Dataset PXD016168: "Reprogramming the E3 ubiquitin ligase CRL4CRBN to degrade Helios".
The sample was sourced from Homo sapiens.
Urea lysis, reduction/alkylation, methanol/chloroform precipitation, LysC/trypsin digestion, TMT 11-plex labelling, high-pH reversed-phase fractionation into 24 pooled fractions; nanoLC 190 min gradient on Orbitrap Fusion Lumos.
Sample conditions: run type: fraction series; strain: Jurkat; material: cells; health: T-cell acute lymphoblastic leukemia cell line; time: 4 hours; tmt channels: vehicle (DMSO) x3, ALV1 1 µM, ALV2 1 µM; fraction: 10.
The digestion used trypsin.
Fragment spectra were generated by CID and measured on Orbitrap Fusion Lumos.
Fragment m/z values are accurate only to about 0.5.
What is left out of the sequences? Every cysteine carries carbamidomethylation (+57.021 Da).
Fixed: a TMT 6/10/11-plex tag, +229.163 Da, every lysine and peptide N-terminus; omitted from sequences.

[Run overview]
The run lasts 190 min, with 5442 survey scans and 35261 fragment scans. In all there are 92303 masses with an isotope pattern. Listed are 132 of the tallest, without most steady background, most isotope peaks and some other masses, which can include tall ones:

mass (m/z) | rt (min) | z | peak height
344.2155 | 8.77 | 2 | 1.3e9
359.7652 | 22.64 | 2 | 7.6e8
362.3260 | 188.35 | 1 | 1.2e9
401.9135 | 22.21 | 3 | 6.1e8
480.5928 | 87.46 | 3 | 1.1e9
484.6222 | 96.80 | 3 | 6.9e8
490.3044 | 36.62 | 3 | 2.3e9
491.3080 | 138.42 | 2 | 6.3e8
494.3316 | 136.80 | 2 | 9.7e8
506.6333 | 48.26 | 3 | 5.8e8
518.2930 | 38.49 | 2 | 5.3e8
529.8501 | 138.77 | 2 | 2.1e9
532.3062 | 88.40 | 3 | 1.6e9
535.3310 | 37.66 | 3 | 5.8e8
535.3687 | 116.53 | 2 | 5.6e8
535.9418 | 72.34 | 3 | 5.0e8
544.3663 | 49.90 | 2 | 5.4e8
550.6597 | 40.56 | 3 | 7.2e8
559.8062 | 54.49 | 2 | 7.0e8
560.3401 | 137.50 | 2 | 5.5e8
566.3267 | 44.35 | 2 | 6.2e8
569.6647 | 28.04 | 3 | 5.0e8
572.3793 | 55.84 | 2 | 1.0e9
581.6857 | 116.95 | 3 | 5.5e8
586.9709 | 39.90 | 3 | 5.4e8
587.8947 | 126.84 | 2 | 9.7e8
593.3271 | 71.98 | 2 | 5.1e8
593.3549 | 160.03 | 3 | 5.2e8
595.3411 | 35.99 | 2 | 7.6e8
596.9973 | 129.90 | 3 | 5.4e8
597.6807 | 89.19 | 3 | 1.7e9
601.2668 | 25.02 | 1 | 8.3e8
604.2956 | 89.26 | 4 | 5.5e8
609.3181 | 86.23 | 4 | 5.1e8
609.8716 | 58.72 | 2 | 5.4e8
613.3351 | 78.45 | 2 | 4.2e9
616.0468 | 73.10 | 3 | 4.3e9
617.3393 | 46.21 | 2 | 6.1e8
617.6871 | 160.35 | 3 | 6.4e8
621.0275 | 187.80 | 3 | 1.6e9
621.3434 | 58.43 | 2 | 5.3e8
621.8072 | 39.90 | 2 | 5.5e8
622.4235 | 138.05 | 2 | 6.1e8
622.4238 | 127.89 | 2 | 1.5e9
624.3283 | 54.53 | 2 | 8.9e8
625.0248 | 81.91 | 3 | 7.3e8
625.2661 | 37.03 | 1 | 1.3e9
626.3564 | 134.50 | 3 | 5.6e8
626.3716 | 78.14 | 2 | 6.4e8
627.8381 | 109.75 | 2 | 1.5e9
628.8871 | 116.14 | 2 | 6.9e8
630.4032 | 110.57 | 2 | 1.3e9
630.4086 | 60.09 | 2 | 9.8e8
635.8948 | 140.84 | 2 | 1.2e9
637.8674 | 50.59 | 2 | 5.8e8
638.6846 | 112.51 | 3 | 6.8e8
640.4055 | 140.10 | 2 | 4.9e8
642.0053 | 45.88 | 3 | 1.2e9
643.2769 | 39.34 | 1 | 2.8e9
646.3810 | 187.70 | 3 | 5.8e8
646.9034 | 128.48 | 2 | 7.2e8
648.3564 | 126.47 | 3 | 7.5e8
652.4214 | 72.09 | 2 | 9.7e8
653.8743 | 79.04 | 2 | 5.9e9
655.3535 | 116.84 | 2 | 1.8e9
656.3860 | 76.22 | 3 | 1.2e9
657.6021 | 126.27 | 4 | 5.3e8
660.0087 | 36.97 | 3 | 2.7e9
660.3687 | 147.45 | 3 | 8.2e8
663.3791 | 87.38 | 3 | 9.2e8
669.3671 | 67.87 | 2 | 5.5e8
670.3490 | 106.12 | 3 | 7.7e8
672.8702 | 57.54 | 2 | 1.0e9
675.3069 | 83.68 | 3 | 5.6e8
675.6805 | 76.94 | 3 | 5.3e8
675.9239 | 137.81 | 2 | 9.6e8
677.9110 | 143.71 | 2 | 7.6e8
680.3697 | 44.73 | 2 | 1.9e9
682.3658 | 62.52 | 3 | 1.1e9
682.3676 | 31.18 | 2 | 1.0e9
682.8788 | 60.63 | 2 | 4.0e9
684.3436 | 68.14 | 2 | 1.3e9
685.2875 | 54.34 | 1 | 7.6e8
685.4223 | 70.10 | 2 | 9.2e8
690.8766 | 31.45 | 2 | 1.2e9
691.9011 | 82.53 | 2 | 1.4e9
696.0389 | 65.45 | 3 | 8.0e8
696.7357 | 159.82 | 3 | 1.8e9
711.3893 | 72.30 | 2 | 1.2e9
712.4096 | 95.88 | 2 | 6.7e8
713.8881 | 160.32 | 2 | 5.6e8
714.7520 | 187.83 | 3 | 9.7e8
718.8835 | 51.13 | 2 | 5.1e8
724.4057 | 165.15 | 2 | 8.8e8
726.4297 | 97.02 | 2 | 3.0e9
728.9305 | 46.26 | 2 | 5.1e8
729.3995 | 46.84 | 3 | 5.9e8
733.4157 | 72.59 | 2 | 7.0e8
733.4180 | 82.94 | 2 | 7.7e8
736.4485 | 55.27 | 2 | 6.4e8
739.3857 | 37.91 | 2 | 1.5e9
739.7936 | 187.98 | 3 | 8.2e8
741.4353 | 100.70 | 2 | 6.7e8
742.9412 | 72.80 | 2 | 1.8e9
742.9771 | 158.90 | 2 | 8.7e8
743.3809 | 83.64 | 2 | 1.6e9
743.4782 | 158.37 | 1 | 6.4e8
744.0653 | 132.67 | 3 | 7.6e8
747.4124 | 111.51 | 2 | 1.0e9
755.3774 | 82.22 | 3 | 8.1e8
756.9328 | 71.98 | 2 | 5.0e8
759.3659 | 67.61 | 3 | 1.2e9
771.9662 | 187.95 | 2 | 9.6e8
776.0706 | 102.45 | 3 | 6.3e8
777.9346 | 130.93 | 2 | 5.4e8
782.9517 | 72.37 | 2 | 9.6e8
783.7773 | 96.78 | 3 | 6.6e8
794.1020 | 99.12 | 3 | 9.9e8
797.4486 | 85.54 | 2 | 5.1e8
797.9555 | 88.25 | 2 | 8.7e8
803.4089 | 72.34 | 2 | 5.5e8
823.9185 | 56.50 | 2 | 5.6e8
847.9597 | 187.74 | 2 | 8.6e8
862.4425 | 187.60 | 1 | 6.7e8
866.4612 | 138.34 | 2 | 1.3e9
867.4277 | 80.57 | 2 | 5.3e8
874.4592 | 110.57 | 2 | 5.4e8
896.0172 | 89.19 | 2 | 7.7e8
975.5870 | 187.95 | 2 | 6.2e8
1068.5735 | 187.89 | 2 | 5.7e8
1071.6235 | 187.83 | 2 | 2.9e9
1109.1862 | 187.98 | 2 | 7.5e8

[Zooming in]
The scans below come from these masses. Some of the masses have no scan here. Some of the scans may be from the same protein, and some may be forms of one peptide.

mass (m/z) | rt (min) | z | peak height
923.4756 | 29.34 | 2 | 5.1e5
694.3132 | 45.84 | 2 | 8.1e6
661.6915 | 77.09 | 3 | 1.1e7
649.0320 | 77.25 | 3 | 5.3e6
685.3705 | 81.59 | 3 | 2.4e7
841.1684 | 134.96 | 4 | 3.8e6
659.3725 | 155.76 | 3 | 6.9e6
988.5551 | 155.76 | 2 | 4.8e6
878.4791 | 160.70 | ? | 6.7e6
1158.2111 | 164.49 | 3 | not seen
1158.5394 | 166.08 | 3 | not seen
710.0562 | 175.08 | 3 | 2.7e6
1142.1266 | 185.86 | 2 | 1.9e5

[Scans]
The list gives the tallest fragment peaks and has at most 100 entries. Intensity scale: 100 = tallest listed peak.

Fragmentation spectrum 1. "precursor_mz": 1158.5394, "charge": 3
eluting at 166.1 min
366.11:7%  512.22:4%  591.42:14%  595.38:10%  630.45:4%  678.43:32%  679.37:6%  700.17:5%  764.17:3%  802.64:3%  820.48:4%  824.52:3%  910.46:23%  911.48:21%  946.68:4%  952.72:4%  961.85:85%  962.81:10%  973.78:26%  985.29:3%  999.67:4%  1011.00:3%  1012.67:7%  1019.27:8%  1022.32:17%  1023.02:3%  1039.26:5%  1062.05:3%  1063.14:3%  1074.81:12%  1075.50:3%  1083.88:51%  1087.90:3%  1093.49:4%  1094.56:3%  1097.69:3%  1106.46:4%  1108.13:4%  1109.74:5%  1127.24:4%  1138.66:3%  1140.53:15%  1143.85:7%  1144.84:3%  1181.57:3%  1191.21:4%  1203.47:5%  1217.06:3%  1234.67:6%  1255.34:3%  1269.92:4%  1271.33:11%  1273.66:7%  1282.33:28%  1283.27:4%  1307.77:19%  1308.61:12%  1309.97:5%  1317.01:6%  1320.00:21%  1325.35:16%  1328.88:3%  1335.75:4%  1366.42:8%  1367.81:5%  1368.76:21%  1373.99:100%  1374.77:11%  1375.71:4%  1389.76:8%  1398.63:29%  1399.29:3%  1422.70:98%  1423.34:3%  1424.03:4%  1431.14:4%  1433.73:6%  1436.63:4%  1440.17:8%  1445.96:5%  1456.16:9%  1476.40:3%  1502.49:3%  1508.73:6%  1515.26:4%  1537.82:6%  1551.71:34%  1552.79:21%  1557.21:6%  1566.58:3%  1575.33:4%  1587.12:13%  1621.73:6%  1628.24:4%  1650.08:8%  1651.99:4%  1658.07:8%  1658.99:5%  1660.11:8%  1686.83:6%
Assignments: y8++ at 591.42 | y4 at 595.38 | b4 at 678.43 | b4 isotope at 679.37 | y6 at 910.46 | y15++ at 961.85 | y17++ at 1083.88 | b8 at 1093.49 | b8 isotope at 1094.56 | y8 at 1181.57 | y19++ at 1191.21 | b10 at 1307.77 | b10 isotope at 1308.61 | y22-H2O++ at 1325.35 | y23-H2O++ at 1389.76 | y23++ at 1398.63 | b11 at 1436.63 | b23++ at 1440.17 | y24++ at 1456.16 | y11-H2O at 1508.73 | y25++ at 1537.82 | b12 at 1551.71 | b12 isotope at 1552.79 | b25++ at 1557.21 | y26++ at 1587.12 | b26++ at 1650.08
Sequence: AVYDEQGTVDEDSPVLTQ[Deamidated]DRDWEAYWR
Posterior probability: 0.85
Lower-ranked matches: nothing close
From: DnaJ homolog subfamily C member 9 (DNAJC9, Q8WXX5)

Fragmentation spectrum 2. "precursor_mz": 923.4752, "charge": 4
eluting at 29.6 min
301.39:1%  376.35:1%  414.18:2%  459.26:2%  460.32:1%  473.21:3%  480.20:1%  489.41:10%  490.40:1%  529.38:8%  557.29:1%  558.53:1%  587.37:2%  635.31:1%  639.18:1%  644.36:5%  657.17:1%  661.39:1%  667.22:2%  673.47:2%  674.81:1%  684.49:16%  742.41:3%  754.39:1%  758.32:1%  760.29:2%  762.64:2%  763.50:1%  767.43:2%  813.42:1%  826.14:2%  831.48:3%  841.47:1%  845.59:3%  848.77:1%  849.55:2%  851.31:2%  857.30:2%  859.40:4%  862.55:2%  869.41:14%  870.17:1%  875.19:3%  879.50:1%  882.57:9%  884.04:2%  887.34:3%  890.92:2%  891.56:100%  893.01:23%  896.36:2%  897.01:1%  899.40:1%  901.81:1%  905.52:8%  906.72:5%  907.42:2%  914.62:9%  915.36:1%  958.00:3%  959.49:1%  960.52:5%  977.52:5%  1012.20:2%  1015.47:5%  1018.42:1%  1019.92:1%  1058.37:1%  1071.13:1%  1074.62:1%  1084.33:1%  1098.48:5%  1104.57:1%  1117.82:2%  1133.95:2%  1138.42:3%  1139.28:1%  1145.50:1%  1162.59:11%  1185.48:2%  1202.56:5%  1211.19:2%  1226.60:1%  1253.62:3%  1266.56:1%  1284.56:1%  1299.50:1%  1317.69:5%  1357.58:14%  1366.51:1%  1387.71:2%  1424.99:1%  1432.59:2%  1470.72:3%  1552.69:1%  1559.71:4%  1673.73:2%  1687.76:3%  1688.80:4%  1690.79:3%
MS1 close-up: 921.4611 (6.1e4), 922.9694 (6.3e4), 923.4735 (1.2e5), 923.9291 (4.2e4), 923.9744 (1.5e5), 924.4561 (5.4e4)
Assignments: none made
Sequence: unassigned

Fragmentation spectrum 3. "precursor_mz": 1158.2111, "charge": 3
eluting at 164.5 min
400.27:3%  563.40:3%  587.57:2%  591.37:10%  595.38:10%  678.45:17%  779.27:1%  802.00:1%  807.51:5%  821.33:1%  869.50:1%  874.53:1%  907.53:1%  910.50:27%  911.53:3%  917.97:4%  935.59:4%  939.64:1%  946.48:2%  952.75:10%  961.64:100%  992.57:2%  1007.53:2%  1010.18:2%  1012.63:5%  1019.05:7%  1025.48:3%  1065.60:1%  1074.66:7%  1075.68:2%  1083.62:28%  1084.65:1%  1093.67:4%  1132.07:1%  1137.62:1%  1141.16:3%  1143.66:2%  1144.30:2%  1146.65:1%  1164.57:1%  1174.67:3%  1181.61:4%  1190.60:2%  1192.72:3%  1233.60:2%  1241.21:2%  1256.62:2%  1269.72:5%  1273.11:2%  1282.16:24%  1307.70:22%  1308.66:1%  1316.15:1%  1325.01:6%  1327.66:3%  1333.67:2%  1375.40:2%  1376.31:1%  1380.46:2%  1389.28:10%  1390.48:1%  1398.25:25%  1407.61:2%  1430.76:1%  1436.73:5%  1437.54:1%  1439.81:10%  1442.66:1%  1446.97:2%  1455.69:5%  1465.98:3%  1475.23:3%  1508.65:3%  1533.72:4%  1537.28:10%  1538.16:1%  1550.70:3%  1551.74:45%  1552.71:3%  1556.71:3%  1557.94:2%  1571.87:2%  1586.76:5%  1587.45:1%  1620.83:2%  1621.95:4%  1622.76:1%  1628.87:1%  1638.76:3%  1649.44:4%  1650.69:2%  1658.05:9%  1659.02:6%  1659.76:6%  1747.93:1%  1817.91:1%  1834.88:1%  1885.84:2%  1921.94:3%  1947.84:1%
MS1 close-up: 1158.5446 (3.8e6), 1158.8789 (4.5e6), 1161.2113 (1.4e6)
Compared with scan 1, the neutral mass is about 0.98 Da lighter. The peaks in common include scan 1's y6, y8, y8++, y15++, y17++, y23++, y24++ and y26++.
Assignments: b2 at 400.27 | b3 at 563.40 | y8++ at 591.37 | y4 at 595.38 | b4 at 678.45 | b5 at 807.51 | y6 at 910.50 | y6 isotope at 911.53 | b6 at 935.59 | y15-H2O++ at 952.75 | y15++ at 961.64 | b7 at 992.57 | y7-H2O at 1007.53 | y16-H2O++ at 1010.18 | y16++ at 1019.05 | y7 at 1025.48 | y17-H2O++ at 1074.66 | y17++ at 1083.62 | b8 at 1093.67 | y18++ at 1141.16 | b9-H2O at 1174.67 | y8 at 1181.61 | b9 at 1192.72 | y21++ at 1269.72 | b21++ at 1282.16 | b10 at 1307.70 | b10 isotope at 1308.66 | y23-H2O++ at 1389.28 | y23++ at 1398.25 | b11 at 1436.73 | b11 isotope at 1437.54 | b23++ at 1439.81 | y24++ at 1455.69 | b24++ at 1475.23 | y11-NH3 at 1508.65 | b12-H2O at 1533.72 | y25++ at 1537.28 | b12 at 1551.74 | b12 isotope at 1552.71 | b25++ at 1556.71 | y26++ at 1586.76 | y15 at 1921.94
Sequence: AVYDEQGTVDEDSPVLTQDRDWEAYWR
Posterior probability: 0.99
Lower-ranked matches: nothing close
From: DnaJ homolog subfamily C member 9 (DNAJC9, Q8WXX5)

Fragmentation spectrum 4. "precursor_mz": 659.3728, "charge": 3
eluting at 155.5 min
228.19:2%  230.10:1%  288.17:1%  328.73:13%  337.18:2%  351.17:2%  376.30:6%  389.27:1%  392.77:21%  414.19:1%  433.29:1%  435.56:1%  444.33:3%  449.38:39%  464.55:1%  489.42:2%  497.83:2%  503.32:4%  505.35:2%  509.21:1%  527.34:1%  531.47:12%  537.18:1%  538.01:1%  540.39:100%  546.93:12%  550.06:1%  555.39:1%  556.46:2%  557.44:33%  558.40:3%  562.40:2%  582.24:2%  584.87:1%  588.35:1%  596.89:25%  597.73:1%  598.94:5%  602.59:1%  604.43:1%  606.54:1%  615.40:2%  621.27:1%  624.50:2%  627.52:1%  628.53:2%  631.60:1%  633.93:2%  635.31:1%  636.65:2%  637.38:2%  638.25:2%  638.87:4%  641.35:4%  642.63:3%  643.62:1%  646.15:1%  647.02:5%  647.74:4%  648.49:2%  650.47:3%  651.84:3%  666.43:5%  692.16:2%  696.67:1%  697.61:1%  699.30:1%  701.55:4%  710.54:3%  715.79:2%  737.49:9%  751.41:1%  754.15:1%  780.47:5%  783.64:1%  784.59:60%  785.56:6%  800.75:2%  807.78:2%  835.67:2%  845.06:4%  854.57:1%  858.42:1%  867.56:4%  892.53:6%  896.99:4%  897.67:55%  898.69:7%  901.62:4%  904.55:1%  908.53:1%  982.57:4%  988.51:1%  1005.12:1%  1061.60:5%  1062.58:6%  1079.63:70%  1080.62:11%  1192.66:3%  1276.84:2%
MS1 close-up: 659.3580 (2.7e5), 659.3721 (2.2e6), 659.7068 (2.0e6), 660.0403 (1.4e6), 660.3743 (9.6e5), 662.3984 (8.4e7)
Assignments: b4++ at 328.73 | b5++ at 392.77 | b2 at 444.33 | b6++ at 449.38 | b7++ at 497.83 | y4 at 503.32 | y9-H2O++ at 531.47 | y9++ at 540.39 | b3 at 557.44 | b3 isotope at 558.40 | y10++ at 596.89 | b9++ at 598.94 | b10-H2O++ at 647.02 | y5-H2O at 648.49 | y11-H2O++ at 651.84 | y5 at 666.43 | y12-H2O++ at 701.55 | y12++ at 710.54 | b11++ at 737.49 | y6 at 780.47 | b5 at 784.59 | b13++ at 845.06 | y7 at 867.56 | b14-H2O++ at 892.53 | b6 at 897.67 | b6 isotope at 898.69 | b14++ at 901.62 | y8 at 982.57 | y9-H2O at 1061.60 | y9-NH3 at 1062.58 | y9 at 1079.63 | y9 isotope at 1080.62 | y10 at 1192.66
Sequence: TLLVQLPDSNYNTLR
Posterior probability: 0.99
Lower-ranked matches: nothing close
From: GEM-interacting protein (GMIP, Q9P107)

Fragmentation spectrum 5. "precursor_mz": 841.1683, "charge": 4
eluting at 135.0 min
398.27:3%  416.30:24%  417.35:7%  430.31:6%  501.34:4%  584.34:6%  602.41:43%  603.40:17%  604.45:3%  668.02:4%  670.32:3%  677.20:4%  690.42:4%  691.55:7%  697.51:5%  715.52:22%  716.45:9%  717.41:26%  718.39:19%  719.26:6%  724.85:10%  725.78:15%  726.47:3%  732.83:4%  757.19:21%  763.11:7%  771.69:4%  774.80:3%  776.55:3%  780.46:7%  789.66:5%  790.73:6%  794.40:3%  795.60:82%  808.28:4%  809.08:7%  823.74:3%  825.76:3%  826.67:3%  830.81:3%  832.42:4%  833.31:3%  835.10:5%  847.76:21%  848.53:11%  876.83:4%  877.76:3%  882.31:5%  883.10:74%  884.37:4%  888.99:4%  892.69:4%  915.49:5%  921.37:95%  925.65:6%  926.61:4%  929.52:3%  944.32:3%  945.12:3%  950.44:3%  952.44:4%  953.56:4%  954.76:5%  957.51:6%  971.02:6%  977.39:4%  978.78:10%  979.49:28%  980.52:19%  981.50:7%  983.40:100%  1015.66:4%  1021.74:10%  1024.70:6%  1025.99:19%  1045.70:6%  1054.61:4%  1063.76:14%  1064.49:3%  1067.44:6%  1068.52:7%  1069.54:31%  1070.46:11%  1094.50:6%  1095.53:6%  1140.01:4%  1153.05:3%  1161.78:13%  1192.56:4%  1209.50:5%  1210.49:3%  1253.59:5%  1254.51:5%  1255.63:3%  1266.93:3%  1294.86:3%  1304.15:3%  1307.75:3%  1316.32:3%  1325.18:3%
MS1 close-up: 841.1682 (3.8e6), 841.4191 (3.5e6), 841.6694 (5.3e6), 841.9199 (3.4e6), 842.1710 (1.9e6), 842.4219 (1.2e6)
Assignments: y3 at 416.30 | y3 isotope at 417.35 | b2 at 430.31 | b3 at 501.34 | y5 or b4 at 602.41 | b5-H2O at 697.51 | b5 at 715.52 | b5 isotope at 716.45 | y6 at 717.41 | b12++ at 725.78 | b19+++ at 757.19 | y7 at 832.42 | y7 isotope at 833.31 | b14++ at 847.76 | b15++ at 921.37 | b7 at 925.65 | b7 isotope at 926.61 | y8 at 979.49 | y8 isotope at 980.52 | b8 at 1024.70 | y9 at 1094.50 | y10 at 1209.50 | y10 isotope at 1210.49
Sequence: AEATIPLVPGRDEDFVGRDDFDDADQLR
Posterior probability: 0.99
Lower-ranked matches: nothing close
From: NEDD4 family-interacting protein 1 (NDFIP1, Q9BT67)

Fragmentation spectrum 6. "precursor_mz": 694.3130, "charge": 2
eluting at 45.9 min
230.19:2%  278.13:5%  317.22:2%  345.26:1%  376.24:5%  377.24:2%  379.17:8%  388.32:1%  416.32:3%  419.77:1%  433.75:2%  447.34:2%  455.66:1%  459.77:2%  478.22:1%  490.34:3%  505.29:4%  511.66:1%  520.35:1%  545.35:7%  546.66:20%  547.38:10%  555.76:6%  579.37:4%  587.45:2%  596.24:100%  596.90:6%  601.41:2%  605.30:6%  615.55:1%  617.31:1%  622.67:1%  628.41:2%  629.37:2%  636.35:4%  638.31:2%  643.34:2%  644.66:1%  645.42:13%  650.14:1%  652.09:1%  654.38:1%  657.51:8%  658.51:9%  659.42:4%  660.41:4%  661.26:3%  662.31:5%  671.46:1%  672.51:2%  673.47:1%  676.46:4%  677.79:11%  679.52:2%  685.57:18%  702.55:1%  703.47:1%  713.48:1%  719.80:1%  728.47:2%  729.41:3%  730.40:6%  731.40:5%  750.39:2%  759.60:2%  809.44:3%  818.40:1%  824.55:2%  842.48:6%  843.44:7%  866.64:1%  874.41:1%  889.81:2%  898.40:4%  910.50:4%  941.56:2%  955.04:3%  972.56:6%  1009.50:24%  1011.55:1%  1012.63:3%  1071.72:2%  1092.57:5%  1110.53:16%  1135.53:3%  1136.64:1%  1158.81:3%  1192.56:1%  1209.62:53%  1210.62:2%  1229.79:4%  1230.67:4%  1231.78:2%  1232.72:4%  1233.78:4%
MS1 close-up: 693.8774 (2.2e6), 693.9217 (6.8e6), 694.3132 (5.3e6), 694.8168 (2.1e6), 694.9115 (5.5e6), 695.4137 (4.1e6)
Assignments: y2 at 278.13 | a1 at 317.22 | y3 at 379.17 | b2 at 416.32 | b3 at 579.37 | b4 at 636.35 | p-H2O++ at 685.57 | y7 at 809.44 | b6 at 910.50 | y8 at 972.56 | b7 at 1009.50 | b8-H2O at 1092.57 | b8 at 1110.53 | b9 at 1209.62 | b9 isotope at 1210.62
Sequence: DAYGNCVTVC
Posterior probability: 0.99
Lower-ranked matches: nothing close
From: Multifunctional protein CAD (CAD, P27708)

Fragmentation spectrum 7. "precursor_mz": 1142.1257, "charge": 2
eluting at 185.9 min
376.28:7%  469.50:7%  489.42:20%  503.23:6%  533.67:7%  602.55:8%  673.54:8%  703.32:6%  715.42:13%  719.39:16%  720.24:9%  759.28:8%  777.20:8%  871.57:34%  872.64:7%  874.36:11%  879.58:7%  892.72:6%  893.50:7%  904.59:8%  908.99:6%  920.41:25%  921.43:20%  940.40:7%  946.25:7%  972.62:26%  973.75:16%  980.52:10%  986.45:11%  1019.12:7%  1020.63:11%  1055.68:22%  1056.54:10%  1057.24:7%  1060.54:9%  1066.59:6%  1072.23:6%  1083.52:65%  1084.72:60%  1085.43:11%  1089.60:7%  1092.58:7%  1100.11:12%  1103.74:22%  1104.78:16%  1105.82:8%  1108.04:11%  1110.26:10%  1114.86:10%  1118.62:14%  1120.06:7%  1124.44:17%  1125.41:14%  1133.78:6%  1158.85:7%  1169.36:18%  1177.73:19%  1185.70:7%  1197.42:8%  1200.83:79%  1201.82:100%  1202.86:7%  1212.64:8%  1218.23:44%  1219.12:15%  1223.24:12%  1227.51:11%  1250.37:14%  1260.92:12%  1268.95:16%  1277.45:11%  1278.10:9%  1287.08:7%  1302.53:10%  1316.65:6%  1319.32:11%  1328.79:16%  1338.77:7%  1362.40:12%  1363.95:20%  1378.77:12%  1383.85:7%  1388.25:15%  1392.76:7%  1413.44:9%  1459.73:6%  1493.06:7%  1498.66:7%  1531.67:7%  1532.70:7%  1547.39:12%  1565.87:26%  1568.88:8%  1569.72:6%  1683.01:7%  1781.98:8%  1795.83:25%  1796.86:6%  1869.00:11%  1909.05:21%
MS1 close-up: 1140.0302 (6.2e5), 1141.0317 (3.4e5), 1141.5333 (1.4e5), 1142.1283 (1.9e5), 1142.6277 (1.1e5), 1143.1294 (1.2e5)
Assignments: y1 at 376.28 | y2 at 489.42 | b2 at 503.23 | y3 at 602.55 | y4 at 715.42 | b4 at 719.39 | b4 isotope at 720.24 | b6 at 920.41 | b7-NH3 at 1066.59 | b7 at 1083.52 | y7 at 1103.74 | y7 isotope at 1104.78 | y8 at 1200.83 | y9 at 1363.95 | b11 at 1568.88 | b11 isotope at 1569.72
Sequence: WSSESNYPPQYLILK
Posterior probability: 0.99
Lower-ranked matches: nothing close
From: Muskelin (MKLN1, Q9UL63)

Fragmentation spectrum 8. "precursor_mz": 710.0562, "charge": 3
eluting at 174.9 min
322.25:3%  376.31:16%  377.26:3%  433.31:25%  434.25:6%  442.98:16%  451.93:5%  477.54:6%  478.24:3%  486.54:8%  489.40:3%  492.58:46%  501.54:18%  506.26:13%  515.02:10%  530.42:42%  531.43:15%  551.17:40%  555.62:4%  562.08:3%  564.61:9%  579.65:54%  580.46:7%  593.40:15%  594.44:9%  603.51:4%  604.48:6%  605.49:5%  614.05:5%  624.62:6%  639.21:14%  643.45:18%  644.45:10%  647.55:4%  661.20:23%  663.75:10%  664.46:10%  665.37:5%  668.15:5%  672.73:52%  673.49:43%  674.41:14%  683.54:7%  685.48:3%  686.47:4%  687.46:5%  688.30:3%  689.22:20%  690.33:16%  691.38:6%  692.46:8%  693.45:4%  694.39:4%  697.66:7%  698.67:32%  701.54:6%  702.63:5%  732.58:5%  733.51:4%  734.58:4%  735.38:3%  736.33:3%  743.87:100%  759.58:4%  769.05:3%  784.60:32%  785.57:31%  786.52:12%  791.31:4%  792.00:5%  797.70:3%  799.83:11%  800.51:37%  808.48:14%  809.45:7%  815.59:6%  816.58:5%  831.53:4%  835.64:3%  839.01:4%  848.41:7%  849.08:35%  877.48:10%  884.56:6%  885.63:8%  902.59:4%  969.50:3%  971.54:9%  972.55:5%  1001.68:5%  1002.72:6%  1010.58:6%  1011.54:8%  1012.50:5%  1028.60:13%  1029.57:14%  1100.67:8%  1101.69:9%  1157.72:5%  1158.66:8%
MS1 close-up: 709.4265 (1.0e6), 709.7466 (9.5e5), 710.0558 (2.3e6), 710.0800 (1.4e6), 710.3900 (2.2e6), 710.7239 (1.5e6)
Assignments: y1 at 376.31 | y1 isotope at 377.26 | y2 at 433.31 | y2 isotope at 434.25 | y6++ at 486.54 | b7-H2O++ at 492.58 | b7++ at 501.54 | b2 at 506.26 | y7++ at 515.02 | b8++ at 551.17 | y8++ at 564.61 | b9++ at 579.65 | y3 at 593.40 | b3 at 603.51 | y9++ at 614.05 | b10++ at 661.20 | y5 at 808.48 | y5 isotope at 809.45 | b5 at 815.59 | b6-H2O at 884.56 | b6 at 902.59 | y6 at 971.54 | y6 isotope at 972.55 | b7 at 1001.68 | y7-NH3 at 1011.54 | y7-NH3 isotope at 1012.50 | y7 at 1028.60 | b8 at 1100.67 | b9 at 1157.72
Sequence: EFPVISVVGYTNCGK
Posterior probability: 0.99
Lower-ranked matches: nothing close
From: Putative GTP-binding protein 6 (GTPBP6, O43824)

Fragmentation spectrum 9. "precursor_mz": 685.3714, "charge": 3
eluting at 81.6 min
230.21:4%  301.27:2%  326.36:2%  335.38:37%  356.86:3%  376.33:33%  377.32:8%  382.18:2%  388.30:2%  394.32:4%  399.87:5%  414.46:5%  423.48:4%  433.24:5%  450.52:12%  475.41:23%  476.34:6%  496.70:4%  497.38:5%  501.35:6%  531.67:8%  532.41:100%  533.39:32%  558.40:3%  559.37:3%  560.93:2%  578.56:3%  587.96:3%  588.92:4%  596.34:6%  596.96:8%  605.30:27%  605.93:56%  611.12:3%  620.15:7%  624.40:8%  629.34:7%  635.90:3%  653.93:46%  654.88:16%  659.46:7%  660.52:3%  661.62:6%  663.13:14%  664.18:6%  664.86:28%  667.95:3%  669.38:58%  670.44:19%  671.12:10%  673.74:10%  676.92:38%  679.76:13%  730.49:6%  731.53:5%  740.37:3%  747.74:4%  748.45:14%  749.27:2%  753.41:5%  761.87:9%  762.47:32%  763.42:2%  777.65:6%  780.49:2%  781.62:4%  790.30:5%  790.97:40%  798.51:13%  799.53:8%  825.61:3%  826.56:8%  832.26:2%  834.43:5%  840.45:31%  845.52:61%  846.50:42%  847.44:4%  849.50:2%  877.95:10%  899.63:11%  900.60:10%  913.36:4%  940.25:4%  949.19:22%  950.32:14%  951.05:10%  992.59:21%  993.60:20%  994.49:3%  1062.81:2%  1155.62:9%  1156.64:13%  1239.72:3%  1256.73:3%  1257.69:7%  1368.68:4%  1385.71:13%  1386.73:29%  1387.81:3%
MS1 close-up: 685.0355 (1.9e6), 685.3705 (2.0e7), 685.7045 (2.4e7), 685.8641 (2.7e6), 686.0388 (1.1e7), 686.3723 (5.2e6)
Assignments: b1 at 301.27 | y4++ at 335.38 | y1 at 376.33 | y1 isotope at 377.32 | b2 at 388.30 | b7++ at 423.48 | y6++ at 450.52 | y2 at 475.41 | y2 isotope at 476.34 | b3 at 501.35 | y3 at 532.41 | y3 isotope at 533.39 | b4 at 558.40 | y8++ at 605.30 | y9-H2O++ at 653.93 | b5 at 659.46 | b5 isotope at 660.52 | y9++ at 663.13 | y4 at 669.38 | y4 isotope at 670.44 | p-H2O+++ at 679.76 | b6 at 730.49 | b12++ at 761.87 | y12++ at 777.65 | y5-H2O at 780.49 | y5 at 798.51 | y5 isotope at 799.53 | b7 at 845.52 | b7 isotope at 846.50 | y6 at 899.63 | b8 at 992.59 | b9 at 1155.62 | b10 at 1256.73 | b11 at 1385.71
Sequence: ASLGTADFYTEHGVK
Posterior probability: 0.99
Lower-ranked matches: nothing close
From: Multifunctional protein CAD (CAD, P27708)

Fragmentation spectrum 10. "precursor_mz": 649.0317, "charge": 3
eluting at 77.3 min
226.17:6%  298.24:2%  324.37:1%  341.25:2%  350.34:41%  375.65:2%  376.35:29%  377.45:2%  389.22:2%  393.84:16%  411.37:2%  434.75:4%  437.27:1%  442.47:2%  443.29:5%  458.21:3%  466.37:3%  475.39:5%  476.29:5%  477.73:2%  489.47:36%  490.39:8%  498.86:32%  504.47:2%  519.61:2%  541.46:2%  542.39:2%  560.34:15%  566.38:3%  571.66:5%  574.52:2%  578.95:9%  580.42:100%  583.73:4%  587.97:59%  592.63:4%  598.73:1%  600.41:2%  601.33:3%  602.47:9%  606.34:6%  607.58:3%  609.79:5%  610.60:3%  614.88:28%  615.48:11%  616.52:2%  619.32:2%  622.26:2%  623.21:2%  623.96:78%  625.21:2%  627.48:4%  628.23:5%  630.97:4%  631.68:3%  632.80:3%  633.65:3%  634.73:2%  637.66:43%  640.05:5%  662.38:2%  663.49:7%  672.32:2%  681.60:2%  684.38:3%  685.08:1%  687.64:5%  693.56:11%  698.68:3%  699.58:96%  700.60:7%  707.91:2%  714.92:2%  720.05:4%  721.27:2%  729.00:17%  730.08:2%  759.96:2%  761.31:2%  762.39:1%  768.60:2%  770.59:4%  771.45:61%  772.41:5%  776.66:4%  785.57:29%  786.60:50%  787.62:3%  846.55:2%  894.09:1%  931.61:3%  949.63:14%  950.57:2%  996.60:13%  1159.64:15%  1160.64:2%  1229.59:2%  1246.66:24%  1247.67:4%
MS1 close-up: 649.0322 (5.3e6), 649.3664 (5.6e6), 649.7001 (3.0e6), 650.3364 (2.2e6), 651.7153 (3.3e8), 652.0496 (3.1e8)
Assignments: y4++ at 350.34 | y1 at 376.35 | y1 isotope at 377.45 | y5++ at 393.84 | b6++ at 434.75 | y6++ at 475.39 | y2 at 489.47 | y2 isotope at 490.39 | b7++ at 498.86 | b3 at 560.34 | y8-H2O++ at 578.95 | b8++ at 580.42 | y8++ at 587.97 | y3 at 602.47 | b9-H2O++ at 614.88 | b9++ at 623.96 | y10++ at 693.56 | y4 at 699.58 | y4 isotope at 700.60 | b11++ at 729.00 | b5 at 771.45 | b5 isotope at 772.41 | b12++ at 785.57 | y5 at 786.60 | y5 isotope at 787.62 | y6-H2O at 931.61 | y6 at 949.63 | y6 isotope at 950.57 | b7 at 996.60 | b8 at 1159.64 | b8 isotope at 1160.64 | b9 at 1246.66 | b9 isotope at 1247.67
Sequence: SQDPNPQYSPIIK
Posterior probability: 0.99
Lower-ranked matches: nothing close
From: SH2 domain-containing protein 2A (SH2D2A, Q9NP31)

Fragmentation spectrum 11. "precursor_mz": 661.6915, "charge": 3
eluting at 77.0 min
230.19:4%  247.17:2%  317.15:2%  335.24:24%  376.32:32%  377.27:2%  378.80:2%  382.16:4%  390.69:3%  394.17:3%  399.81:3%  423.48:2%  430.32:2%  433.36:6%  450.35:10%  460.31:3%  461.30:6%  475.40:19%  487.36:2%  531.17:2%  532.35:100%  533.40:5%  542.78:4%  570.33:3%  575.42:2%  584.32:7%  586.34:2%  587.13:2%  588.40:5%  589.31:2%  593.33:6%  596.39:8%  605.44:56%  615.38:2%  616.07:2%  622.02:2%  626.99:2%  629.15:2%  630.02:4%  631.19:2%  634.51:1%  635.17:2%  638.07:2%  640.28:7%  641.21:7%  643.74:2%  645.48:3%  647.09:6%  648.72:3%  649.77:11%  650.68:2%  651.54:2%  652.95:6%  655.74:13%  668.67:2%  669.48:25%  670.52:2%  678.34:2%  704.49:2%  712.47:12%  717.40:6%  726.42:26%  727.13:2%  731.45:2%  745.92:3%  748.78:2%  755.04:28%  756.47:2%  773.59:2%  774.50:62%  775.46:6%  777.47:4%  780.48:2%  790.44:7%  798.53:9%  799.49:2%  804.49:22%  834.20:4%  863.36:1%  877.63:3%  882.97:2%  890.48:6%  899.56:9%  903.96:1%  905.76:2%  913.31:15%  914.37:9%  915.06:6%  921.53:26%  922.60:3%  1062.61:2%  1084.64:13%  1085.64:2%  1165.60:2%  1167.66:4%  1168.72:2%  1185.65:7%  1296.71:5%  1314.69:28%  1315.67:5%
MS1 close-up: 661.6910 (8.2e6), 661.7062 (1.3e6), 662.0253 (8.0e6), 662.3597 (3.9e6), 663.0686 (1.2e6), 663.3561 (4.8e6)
Compared with scan 9, the neutral mass is about 71.04 Da lighter. Shared peaks include scan 9's y3, y4, y4++, y5, y6, y6++, y8++ and y12++. Moved by the same mass: that scan's b3 to 430.32 (b2 here), b5 to 588.40 (b4 here), b7 to 774.50 (b6 here), b8 to 921.53 (b7 here), b9 to 1084.64 (b8 here).
Assignments: y4++ at 335.24 | y1 at 376.32 | y1 isotope at 377.27 | y5++ at 399.81 | b2 at 430.32 | y6++ at 450.35 | b7++ at 461.30 | y2 at 475.40 | y3 at 532.35 | y3 isotope at 533.40 | b8++ at 542.78 | b9-H2O++ at 584.32 | b4 at 588.40 | b4 isotope at 589.31 | b9++ at 593.33 | y8++ at 605.44 | p-H2O+++ at 655.74 | y4 at 669.48 | y4 isotope at 670.52 | b11-H2O++ at 717.40 | b11++ at 726.42 | b12-H2O++ at 745.92 | b12++ at 755.04 | b6 at 774.50 | b6 isotope at 775.46 | y12++ at 777.47 | y5-H2O at 780.48 | y5 at 798.53 | y5 isotope at 799.49 | b13++ at 804.49 | y13++ at 834.20 | y6 at 899.56 | b7 at 921.53 | b7 isotope at 922.60 | y7 at 1062.61 | b8 at 1084.64 | b8 isotope at 1085.64 | b9-H2O at 1167.66 | b9-H2O isotope at 1168.72 | b9 at 1185.65 | b10-H2O at 1296.71 | b10 at 1314.69 | b10 isotope at 1315.67
Sequence: SLGTADFYTEHGVK
Posterior probability: 0.99
Lower-ranked matches: nothing close
From: Multifunctional protein CAD (CAD, P27708)

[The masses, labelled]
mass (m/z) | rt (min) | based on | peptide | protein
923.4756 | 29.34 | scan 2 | unlabelled | -
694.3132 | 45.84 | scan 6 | DAYGNCVTVC | CAD
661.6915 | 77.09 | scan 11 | SLGTADFYTEHGVK | CAD
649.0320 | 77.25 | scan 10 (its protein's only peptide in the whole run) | SQDPNPQYSPIIK | SH2D2A (rests on one peptide)
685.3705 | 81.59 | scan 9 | ASLGTADFYTEHGVK | CAD
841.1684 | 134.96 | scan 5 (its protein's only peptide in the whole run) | AEATIPLVPGRDEDFVGRDDFDDADQLR | NDFIP1 (rests on one peptide)
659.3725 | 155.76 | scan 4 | TLLVQLPDSNYNTLR | GMIP
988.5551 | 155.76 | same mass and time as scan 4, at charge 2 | TLLVQLPDSNYNTLR | GMIP
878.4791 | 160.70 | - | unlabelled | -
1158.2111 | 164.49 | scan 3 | AVYDEQGTVDEDSPVLTQDRDWEAYWR | DNAJC9
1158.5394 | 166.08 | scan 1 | AVYDEQGTVDEDSPVLTQ[Deamidated]DRDWEAYWR | DNAJC9
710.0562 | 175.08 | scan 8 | EFPVISVVGYTNCGK | GTPBP6
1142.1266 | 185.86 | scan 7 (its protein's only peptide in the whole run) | WSSESNYPPQYLILK | MKLN1 (rests on one peptide)

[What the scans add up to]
- Scans 6, 9 and 11: 3 peptides of Multifunctional protein CAD (CAD, P27708). These scans cover residues 607-616 and 1344-1358 of its 2225 residues.